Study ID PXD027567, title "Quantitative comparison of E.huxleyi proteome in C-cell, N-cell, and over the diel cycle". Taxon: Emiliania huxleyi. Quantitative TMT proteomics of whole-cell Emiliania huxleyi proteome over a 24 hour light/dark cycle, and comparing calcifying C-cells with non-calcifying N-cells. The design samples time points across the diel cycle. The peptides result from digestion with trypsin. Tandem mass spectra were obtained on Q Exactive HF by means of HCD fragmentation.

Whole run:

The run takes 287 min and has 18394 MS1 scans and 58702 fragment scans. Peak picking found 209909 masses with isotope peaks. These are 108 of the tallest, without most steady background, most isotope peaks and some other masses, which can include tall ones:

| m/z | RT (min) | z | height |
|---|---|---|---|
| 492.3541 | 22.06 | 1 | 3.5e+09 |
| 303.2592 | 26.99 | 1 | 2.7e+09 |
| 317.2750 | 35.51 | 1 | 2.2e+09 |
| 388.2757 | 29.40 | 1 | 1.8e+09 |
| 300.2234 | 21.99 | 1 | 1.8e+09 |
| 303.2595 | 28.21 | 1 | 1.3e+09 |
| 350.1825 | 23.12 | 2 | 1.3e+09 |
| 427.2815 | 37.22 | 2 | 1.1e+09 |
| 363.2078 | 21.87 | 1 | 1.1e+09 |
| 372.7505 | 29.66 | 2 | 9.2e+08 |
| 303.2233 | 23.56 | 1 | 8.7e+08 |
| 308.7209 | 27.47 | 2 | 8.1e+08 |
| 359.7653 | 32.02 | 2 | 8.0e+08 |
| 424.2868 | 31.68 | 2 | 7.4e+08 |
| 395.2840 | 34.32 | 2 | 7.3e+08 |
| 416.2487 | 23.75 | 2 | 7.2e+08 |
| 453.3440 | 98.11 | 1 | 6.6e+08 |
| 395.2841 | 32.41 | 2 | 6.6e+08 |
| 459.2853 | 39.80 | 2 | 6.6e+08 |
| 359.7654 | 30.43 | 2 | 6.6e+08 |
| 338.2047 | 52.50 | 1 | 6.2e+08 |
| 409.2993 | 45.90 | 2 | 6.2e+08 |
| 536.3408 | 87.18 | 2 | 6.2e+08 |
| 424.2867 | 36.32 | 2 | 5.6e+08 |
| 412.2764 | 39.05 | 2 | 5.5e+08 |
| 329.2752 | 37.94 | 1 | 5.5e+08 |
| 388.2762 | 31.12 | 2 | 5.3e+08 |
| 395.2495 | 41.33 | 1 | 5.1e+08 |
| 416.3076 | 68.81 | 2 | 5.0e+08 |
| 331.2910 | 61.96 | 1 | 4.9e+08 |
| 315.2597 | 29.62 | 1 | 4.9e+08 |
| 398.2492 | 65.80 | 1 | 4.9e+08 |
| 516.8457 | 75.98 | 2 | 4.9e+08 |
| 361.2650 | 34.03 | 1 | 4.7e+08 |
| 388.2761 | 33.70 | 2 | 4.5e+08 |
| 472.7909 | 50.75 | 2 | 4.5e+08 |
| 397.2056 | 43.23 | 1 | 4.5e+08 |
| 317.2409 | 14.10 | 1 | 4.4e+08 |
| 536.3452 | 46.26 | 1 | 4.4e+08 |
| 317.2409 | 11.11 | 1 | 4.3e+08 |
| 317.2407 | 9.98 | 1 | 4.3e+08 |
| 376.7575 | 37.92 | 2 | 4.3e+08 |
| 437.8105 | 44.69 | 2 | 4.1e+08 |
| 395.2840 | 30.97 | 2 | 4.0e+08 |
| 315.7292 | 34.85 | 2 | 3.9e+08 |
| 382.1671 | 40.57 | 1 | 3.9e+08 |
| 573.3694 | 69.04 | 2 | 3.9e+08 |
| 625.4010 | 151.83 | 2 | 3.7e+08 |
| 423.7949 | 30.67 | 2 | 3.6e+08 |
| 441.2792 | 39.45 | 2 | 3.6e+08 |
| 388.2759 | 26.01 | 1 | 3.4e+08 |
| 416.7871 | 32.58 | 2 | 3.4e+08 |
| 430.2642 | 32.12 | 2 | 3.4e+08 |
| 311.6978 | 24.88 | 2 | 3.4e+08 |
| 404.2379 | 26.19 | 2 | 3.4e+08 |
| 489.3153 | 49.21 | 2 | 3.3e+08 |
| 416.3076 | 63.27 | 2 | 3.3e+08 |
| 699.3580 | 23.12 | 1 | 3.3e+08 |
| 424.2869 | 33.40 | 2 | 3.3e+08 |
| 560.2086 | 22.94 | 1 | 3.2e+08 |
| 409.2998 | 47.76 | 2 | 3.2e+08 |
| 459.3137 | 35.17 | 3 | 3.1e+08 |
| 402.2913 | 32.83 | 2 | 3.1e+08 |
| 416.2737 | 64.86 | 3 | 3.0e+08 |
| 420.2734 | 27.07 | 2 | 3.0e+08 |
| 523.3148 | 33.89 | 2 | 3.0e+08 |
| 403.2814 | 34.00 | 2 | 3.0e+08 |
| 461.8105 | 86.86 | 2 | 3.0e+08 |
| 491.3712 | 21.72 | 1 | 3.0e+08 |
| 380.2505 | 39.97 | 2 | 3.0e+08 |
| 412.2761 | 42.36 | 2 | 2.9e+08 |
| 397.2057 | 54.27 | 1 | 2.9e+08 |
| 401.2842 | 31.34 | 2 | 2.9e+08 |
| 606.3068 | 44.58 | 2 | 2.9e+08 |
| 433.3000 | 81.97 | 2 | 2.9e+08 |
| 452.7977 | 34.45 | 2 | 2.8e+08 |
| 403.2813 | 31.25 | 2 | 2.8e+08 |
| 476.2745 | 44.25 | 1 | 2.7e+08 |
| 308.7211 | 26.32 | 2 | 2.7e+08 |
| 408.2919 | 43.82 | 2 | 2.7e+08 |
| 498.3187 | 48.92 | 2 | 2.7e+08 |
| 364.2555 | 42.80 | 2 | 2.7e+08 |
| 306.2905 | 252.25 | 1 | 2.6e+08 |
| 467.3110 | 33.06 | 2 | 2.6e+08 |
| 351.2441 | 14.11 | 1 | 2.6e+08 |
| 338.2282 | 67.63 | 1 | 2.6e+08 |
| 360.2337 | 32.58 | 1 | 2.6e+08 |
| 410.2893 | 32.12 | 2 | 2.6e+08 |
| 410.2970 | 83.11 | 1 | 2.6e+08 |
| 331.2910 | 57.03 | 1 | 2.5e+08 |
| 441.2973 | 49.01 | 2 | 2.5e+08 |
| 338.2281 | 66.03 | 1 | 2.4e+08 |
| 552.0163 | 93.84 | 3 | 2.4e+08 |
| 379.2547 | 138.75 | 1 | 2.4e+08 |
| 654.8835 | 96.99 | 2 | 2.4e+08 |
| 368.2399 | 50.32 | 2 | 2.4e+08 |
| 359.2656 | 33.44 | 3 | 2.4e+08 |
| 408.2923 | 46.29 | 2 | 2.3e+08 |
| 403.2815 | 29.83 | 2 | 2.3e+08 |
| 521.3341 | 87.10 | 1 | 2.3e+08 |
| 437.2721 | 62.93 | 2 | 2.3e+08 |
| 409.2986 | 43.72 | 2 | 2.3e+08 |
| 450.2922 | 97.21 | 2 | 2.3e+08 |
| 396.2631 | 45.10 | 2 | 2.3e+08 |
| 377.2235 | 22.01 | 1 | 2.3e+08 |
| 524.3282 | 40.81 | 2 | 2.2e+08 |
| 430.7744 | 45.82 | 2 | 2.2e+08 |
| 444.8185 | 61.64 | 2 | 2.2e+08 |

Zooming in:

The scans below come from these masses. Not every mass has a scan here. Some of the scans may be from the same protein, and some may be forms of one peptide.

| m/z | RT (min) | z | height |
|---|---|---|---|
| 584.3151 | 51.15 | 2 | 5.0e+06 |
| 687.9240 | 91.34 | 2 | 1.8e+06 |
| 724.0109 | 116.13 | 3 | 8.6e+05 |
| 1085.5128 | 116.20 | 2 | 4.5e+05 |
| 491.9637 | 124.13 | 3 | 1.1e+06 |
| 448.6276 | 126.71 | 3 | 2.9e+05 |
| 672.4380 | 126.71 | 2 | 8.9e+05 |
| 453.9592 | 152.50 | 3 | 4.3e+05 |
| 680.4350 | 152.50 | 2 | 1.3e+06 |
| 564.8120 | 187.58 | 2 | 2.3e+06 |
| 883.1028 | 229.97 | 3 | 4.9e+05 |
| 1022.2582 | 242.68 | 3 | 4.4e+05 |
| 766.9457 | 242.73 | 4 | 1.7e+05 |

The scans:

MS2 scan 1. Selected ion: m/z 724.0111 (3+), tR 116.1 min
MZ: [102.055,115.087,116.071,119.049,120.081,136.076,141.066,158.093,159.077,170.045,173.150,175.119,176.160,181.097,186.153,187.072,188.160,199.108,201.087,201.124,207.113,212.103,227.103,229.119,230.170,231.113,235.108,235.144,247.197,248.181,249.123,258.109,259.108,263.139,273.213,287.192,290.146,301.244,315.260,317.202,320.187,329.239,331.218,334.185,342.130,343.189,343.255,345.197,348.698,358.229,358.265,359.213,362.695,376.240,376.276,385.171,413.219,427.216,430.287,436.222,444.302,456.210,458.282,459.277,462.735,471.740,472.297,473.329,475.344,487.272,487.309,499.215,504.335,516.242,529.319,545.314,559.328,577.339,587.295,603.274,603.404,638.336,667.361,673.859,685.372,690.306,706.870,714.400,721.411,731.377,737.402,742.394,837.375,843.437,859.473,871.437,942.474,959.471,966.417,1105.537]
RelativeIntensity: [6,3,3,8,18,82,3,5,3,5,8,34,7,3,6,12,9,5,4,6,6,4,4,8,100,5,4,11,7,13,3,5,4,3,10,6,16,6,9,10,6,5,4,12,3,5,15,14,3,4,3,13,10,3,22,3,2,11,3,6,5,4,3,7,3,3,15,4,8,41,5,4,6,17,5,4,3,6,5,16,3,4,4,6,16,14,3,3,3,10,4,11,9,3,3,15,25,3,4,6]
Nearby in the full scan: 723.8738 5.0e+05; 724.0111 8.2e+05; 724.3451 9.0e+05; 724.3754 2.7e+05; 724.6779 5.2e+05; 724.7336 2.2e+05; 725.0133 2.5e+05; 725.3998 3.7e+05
Fragment ions: cleaved tag = 230.170; imm Y = 136.076; b2 = 487.272; y1 = 175.119; b7 = 942.474; imm F = 120.081; y4 = 516.242; y2 = 290.146; y5 = 603.274; b4 = 685.372; b6 = 871.437; y6 = 690.306; b1 = 359.213; b5 = 742.394; y7 = 837.375; a2 = 459.277; b8 = 1105.537; imm E = 102.055; y1-NH3 = 158.093; internal-GEA = 258.109; y8 = 966.417; b4-H2O = 667.361; internal-PTGEA = 456.210; a1 = 331.218; y4-NH3 = 499.215; a5 = 714.400; a6 = 843.437; internal-PTGE = 385.171; internal-PED = 342.130
Match: [TMT6plex]-EQPTGEAYVEFSSPEDR
Estimated probability: 0.99
Protein: RRM domain-containing protein (EMIHUDRAFT_251043, R1FNX8)

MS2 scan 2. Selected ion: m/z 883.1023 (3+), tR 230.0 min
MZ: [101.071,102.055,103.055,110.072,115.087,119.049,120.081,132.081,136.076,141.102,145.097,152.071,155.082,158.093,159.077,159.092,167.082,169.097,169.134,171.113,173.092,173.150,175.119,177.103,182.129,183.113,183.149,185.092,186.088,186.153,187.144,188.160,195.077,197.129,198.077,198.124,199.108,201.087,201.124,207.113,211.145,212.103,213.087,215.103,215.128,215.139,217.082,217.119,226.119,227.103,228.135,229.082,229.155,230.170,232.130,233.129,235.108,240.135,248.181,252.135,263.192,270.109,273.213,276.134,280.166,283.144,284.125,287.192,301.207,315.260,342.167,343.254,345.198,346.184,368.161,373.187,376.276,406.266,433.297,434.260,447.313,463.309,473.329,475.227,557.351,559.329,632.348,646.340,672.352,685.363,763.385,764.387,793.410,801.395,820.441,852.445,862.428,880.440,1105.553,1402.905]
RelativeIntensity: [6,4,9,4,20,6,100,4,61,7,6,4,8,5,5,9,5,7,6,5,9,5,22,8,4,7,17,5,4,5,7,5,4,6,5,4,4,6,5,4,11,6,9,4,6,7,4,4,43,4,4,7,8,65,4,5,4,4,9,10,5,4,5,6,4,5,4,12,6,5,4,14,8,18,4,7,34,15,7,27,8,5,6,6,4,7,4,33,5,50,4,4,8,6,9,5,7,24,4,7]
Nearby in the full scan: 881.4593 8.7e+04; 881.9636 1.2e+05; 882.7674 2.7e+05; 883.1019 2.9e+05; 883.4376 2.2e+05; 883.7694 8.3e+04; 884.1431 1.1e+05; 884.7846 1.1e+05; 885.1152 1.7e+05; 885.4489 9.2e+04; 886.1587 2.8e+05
Fragment ions: imm F = 120.081; cleaved tag = 230.170; imm Y = 136.076; y6 = 685.363; b4 = 646.340; b2 = 434.260; b6 = 880.440; y1 = 175.119; y3 = 346.184; a2 = 406.266; b1 = 287.192; b5 = 793.410; b6-H2O = 862.428; internal-PQF = 373.187; imm Q = 101.071; y4 = 475.227; y1-NH3 = 158.093; a6 = 852.445; b8 = 1105.553; internal-FYG = 368.161; imm E = 102.055
Match: [TMT6plex]-GFPDFSPQFYGFQVDPLEGNR isolated at M+1
Estimated probability: 0.99
Protein: Uncharacterized protein (EMIHUDRAFT_236487, R1EJF5)

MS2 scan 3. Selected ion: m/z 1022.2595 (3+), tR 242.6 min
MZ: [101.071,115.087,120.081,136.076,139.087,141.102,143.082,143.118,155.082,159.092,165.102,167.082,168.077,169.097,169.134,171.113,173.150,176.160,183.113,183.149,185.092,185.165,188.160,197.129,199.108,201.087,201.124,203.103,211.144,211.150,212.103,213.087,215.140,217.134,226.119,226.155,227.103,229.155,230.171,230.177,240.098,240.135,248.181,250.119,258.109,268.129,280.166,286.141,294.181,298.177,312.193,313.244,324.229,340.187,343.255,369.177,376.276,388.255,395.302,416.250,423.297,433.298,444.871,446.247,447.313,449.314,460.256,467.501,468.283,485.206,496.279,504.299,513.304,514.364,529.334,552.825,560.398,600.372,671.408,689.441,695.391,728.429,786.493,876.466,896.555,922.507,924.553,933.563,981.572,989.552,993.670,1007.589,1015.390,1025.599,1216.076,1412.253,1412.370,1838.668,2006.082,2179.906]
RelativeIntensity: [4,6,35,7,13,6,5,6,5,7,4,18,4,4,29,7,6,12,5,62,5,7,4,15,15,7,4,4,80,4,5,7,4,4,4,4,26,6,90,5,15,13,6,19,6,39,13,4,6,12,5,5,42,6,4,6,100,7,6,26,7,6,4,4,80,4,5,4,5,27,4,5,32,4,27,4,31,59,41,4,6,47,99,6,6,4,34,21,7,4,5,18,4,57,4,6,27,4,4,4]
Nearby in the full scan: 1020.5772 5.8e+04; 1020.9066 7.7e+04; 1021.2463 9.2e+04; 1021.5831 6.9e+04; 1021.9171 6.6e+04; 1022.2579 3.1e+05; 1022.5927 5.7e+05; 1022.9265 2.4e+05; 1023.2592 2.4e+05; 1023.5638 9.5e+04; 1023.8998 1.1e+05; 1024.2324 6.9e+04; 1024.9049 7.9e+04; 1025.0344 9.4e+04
Fragment ions: y1 = 376.276; y5 = 786.493; cleaved tag = 230.171; internal-PL = 211.144; y2 = 447.313; internal-PL-CO = 183.149; b3 = 600.372; b8 = 1025.599; b5 = 728.429; internal-PLL = 324.229; b4 = 671.408; internal-TPS-H2O = 268.129; imm F = 120.081; b7 = 924.553; y3 = 560.398; internal-PV-CO = 169.134; b2 = 529.334; b1 = 416.250; internal-PE = 227.103; y6 = 933.563; b8-H2O = 1007.589; internal-PS-H2O = 167.082; internal-TP = 199.108; internal-PV = 197.129; internal-EQ-H2O = 240.098; internal-PVT-H2O = 280.166; internal-PVT = 298.177; internal-AE = 201.087; internal-VA = 171.113; internal-PLLV = 423.297; a1 = 388.255; imm W = 159.092; internal-AA-CO = 115.087; internal-PEL = 340.187; a7 = 896.555; internal-TPL-H2O = 294.181; internal-EQ = 258.109; internal-VA-CO = 143.118; internal-PS = 185.092; internal-AA = 143.082; internal-VT-H2O = 183.113; internal-GP = 155.082; internal-TPL = 312.193; internal-TPS = 286.141; internal-AGP = 226.119; internal-PSTPL = 496.279; internal-VT = 201.124; y4 = 689.441; imm Q = 101.071
Match: [TMT6plex]-WLAAGPVTPSTPLLVAAEQFPELAK[TMT6plex]
Estimated probability: 0.99
Protein: Prenyl transferase (EMIHUDRAFT_440522, R1DNC7)

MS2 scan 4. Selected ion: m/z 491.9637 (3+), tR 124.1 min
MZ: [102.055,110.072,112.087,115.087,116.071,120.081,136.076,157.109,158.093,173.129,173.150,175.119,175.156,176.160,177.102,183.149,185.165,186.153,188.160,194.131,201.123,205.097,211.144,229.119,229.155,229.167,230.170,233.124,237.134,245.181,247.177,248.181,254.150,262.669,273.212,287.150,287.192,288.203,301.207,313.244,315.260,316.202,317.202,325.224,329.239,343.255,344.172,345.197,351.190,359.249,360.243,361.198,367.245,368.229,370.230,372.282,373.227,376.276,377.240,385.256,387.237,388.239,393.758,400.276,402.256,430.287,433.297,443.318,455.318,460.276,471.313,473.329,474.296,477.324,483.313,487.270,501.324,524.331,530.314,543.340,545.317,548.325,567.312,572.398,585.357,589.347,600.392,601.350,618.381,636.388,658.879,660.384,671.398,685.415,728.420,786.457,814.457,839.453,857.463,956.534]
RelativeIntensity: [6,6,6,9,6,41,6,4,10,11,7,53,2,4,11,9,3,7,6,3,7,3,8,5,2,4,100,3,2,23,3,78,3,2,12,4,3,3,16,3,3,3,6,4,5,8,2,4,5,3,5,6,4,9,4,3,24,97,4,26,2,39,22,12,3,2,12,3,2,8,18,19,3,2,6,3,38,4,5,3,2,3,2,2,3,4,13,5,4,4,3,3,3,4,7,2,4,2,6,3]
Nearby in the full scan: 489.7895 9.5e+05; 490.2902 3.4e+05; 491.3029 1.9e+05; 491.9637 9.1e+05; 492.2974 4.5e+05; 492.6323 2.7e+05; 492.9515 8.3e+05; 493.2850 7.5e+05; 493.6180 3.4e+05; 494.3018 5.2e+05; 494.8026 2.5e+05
Fragment ions: cleaved tag = 230.170; y1 = 175.119; imm F = 120.081; b2 = 388.239; b3 = 501.324; y3 = 385.256; y6++ = 373.227; a3 = 473.329; b1 = 301.207; b4 = 600.392; a1 = 273.212; y1-NH3 = 158.093; y3-NH3 = 368.229; y6-NH3 = 728.420; imm R-NH3 = 112.087; b3-H2O = 483.313; y7-NH3 = 857.463; internal-GFR = 361.198; imm E = 102.055; a2 = 360.243; y1-H2O = 157.109; y3-H2O = 367.245; y4-NH3 = 524.331; b2-H2O = 370.230; y2 = 288.203; y8-NH3 = 956.534; y5-NH3 = 671.398; b6 = 786.457; a4 = 572.398; b8++ = 545.317; y4-NH3++ = 262.669
Match: [TMT6plex]-ASIVEGFRPLR
Estimated probability: 0.99
Protein: Dynamin-type G domain-containing protein (EMIHUDRAFT_449725, R1D4Q6)

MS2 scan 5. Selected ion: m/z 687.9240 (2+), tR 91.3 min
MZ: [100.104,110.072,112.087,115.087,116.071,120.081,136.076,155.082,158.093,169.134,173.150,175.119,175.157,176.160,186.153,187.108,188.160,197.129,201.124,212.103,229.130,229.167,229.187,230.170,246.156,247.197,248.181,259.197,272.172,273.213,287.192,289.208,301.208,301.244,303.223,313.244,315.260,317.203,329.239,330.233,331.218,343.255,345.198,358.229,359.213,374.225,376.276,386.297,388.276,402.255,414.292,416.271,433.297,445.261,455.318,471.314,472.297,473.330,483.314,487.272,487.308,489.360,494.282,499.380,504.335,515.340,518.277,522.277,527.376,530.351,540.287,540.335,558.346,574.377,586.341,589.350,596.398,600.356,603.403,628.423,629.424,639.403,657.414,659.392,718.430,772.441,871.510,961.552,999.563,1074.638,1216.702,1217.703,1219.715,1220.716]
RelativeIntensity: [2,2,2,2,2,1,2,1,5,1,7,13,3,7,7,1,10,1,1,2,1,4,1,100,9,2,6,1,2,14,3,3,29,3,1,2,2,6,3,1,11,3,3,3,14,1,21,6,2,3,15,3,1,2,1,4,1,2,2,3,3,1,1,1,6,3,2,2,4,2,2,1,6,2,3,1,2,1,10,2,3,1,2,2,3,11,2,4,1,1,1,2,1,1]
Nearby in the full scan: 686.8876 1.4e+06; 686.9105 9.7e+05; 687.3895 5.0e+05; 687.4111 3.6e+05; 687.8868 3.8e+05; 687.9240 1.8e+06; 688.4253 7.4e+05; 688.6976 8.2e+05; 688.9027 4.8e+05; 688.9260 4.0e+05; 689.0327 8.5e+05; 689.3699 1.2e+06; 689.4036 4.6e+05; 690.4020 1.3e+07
Fragment ions: cleaved tag = 230.170; b1 = 301.208; y1 = 376.276; b2 = 414.292; a1 = 273.213; b6 = 772.441; y3 = 603.403; y2 = 504.335; b4 = 558.346; a2 = 386.297; b3 = 471.314; y7 = 961.552; y4 = 718.430; y2-NH3 = 487.308; a4 = 530.351; b7 = 871.510; b5 = 657.414; y8 = 1074.638; b4-H2O = 540.335; b8 = 999.563; b5-H2O = 639.403
Match: [TMT6plex]-AIGSVDVQK[TMT6plex]
Estimated probability: 0.99
Protein: Uncharacterized protein (EMIHUDRAFT_236487, R1EJF5)

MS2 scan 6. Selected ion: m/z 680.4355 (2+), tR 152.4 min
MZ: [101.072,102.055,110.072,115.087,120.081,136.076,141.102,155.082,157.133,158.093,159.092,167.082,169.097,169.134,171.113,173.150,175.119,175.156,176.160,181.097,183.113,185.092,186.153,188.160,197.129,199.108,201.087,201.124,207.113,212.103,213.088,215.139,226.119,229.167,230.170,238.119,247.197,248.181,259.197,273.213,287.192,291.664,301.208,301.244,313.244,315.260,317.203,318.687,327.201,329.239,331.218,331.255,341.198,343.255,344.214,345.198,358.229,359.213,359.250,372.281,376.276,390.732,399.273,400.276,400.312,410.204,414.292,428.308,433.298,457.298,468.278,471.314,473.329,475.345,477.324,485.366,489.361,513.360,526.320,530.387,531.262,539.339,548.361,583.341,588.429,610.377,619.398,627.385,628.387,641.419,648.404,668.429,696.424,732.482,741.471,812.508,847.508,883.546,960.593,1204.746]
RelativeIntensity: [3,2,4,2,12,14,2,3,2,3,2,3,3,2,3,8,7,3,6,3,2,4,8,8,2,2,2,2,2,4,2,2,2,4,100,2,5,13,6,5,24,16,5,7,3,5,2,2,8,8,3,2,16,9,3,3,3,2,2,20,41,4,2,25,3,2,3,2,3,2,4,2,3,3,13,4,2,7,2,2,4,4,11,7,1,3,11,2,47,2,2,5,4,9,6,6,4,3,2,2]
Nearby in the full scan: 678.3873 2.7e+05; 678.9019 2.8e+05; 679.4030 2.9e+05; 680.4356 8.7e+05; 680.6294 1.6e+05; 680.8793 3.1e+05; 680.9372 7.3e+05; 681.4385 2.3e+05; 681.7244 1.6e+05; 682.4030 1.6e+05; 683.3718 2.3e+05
Fragment ions: cleaved tag = 230.170; b4 = 628.387; y1 = 376.276; b2 = 400.276; b1 = 287.192; a2 = 372.281; y2 = 477.324; y4 = 619.398; y3 = 548.361; y5 = 732.482; b3 = 513.360; b5 = 741.471; a1 = 259.197; b6 = 812.508; a3 = 485.366; y6 = 847.508; b4-H2O = 610.377; b7 = 883.546; y5-NH3++ = 358.229; y1-NH3 = 359.250; y7 = 960.593
Match: [TMT6plex]-GLIDIAATK[TMT6plex]
Estimated probability: 0.99
Protein: Uncharacterized protein (EMIHUDRAFT_456671, R1ETN1)

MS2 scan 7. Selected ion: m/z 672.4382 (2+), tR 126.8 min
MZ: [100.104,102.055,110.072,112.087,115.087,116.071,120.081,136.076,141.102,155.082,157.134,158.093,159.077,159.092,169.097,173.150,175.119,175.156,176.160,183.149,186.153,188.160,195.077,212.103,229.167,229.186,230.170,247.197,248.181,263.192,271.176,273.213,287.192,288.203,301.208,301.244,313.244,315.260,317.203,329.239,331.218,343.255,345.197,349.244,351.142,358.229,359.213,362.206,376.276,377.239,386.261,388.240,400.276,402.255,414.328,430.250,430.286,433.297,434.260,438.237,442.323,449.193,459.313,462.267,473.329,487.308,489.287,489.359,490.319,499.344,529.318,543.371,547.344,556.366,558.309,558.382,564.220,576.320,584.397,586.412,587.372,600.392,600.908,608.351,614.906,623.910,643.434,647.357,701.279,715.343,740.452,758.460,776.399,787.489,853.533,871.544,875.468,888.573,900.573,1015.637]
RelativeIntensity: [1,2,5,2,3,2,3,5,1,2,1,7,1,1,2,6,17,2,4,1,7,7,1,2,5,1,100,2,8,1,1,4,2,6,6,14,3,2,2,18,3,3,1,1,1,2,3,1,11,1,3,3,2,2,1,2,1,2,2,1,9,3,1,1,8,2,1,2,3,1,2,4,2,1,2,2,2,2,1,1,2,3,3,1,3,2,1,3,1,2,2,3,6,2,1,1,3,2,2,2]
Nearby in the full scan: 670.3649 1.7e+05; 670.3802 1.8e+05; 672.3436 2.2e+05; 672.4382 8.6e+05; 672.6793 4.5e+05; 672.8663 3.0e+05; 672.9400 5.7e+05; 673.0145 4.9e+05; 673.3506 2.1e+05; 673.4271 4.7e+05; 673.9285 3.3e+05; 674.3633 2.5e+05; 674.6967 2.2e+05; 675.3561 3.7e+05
Fragment ions: cleaved tag = 230.170; b1 = 329.239; a1 = 301.244; b2 = 442.323; y2 = 473.329; b3 = 543.371; b8++ = 614.906; b4 = 600.392; b6 = 758.460; y1 = 116.071; b6-H2O = 740.452; y8 = 1015.637; b7-H2O = 853.533; a2 = 414.328; y3 = 586.412; b7 = 871.544
Match: [TMT6plex]-VLTGASIK[TMT6plex]P
Estimated probability: 0.99
Protein: Prenyl transferase (EMIHUDRAFT_440522, R1DNC7)

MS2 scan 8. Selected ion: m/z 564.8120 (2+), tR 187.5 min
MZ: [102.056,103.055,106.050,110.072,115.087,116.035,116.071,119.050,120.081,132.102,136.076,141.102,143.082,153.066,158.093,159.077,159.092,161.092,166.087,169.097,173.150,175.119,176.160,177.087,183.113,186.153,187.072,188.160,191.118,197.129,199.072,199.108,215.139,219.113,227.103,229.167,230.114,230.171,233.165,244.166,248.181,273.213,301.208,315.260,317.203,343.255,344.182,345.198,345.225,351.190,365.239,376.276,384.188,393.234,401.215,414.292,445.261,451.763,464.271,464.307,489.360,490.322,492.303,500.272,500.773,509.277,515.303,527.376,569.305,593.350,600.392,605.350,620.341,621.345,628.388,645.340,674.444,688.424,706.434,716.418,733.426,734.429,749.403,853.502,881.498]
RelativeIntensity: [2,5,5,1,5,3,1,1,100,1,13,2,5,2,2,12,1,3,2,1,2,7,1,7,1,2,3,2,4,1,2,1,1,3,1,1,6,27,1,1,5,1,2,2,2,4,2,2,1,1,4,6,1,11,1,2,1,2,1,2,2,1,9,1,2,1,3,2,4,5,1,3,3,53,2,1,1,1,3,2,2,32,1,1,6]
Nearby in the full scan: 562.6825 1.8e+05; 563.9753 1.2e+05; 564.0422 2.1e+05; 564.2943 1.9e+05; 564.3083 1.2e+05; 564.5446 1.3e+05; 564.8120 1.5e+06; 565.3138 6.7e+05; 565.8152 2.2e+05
Fragment ions: imm F = 120.081; b3 = 621.345; b4 = 734.429; cleaved tag = 230.171; imm Y = 136.076; y2-H2O = 159.077; b1 = 393.234; b2 = 492.303; y2 = 177.087; y3-H2O = 230.114; b5 = 881.498; y1 = 106.050; internal-AA = 143.082; a3 = 593.350; internal-AA-CO = 115.087; internal-FA-CO = 191.118; a1 = 365.239; a4 = 706.434; internal-FA = 219.113; imm E = 102.056; a2 = 464.307; b4-H2O = 716.418; a5 = 853.502
Match: [TMT6plex]-YVELFAAS
Estimated probability: 0.85
Alternatives: none of these - 0.15
Protein: RRM domain-containing protein (EMIHUDRAFT_251043, R1FNX8)

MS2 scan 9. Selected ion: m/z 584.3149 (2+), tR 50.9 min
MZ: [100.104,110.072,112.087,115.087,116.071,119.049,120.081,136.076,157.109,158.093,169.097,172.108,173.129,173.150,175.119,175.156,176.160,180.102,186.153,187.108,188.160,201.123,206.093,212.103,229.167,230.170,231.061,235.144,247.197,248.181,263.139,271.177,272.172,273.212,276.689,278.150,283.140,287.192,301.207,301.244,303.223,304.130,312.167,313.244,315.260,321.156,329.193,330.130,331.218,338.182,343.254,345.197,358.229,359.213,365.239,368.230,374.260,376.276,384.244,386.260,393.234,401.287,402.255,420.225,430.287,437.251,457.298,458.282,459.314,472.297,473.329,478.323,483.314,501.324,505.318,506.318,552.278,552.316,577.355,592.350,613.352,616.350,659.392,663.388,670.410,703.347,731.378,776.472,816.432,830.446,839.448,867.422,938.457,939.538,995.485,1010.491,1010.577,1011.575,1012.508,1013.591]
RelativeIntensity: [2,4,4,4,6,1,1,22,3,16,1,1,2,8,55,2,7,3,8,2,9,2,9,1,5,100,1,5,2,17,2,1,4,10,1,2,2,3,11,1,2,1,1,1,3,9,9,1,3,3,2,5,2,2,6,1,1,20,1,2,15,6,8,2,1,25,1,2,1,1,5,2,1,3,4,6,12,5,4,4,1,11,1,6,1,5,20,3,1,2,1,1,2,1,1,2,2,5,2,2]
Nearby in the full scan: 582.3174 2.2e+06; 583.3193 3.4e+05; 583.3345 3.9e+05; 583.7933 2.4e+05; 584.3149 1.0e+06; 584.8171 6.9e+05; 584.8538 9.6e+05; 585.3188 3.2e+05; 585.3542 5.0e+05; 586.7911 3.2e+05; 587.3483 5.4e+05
Fragment ions: cleaved tag = 230.170; y1 = 175.119; y3 = 437.251; imm Y = 136.076; b5 = 731.378; y1-NH3 = 158.093; y4 = 552.278; b1 = 301.207; b4 = 616.350; a1 = 273.212; y2-NH3 = 321.156; b2 = 402.255; a3 = 473.329; imm R-NH3 = 112.087; b3 = 501.324; y1-H2O = 157.109; y2 = 338.182; b6 = 830.446; y3-NH3 = 420.225; b2-H2O = 384.244; a2 = 374.260; internal-VDD = 330.130; b3-H2O = 483.314; y7 = 867.422
Match: [TMT6plex]-ATVDDVYR
Estimated probability: 0.99
Protein: RRM domain-containing protein (EMIHUDRAFT_251043, R1FNX8)

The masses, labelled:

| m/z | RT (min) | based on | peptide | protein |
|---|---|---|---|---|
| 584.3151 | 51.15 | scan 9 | [TMT6plex]-ATVDDVYR | RRM domain-containing protein (R1FNX8) |
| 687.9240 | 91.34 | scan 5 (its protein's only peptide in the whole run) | [TMT6plex]-AIGSVDVQK[TMT6plex] | Uncharacterized protein (R1EJF5) (rests on one peptide) |
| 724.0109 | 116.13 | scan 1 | [TMT6plex]-EQPTGEAYVEFSSPEDR | RRM domain-containing protein (R1FNX8) |
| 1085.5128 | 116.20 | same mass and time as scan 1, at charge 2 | [TMT6plex]-EQPTGEAYVEFSSPEDR | RRM domain-containing protein (R1FNX8) |
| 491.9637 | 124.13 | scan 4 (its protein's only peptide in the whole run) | [TMT6plex]-ASIVEGFRPLR | Dynamin-type G domain-containing protein (R1D4Q6) (rests on one peptide) |
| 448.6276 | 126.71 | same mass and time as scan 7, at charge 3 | [TMT6plex]-VLTGASIK[TMT6plex]P | Prenyl transferase (R1DNC7) |
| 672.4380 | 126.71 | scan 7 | [TMT6plex]-VLTGASIK[TMT6plex]P | Prenyl transferase (R1DNC7) |
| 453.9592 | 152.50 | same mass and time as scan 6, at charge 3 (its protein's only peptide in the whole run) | [TMT6plex]-GLIDIAATK[TMT6plex] | Uncharacterized protein (R1ETN1) (rests on one peptide) |
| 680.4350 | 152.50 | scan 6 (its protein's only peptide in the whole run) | [TMT6plex]-GLIDIAATK[TMT6plex] | Uncharacterized protein (R1ETN1) (rests on one peptide) |
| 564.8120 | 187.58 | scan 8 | [TMT6plex]-YVELFAAS | RRM domain-containing protein (R1FNX8) |
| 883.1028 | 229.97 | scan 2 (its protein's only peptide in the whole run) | [TMT6plex]-GFPDFSPQFYGFQVDPLEGNR isolated at M+1 | Uncharacterized protein (R1EJF5) (rests on one peptide) |
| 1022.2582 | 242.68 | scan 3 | [TMT6plex]-WLAAGPVTPSTPLLVAAEQFPELAK[TMT6plex] | Prenyl transferase (R1DNC7) |
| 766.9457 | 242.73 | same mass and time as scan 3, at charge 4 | [TMT6plex]-WLAAGPVTPSTPLLVAAEQFPELAK[TMT6plex] | Prenyl transferase (R1DNC7) |

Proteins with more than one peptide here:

- Scans 1, 8 and 9: 3 peptides of RRM domain-containing protein (EMIHUDRAFT_251043, R1FNX8). These scans cover residues 163-179, 289-296 and 346-353 of its 353 residues.
- Scans 2 and 5: 2 peptides of Uncharacterized protein (EMIHUDRAFT_236487, R1EJF5). These scans cover residues 131-160 of its 268 residues.
- Scans 3 and 7: 2 peptides of Prenyl transferase (EMIHUDRAFT_440522, R1DNC7). These scans cover residues 66-90 and 152-160 of its 160 residues.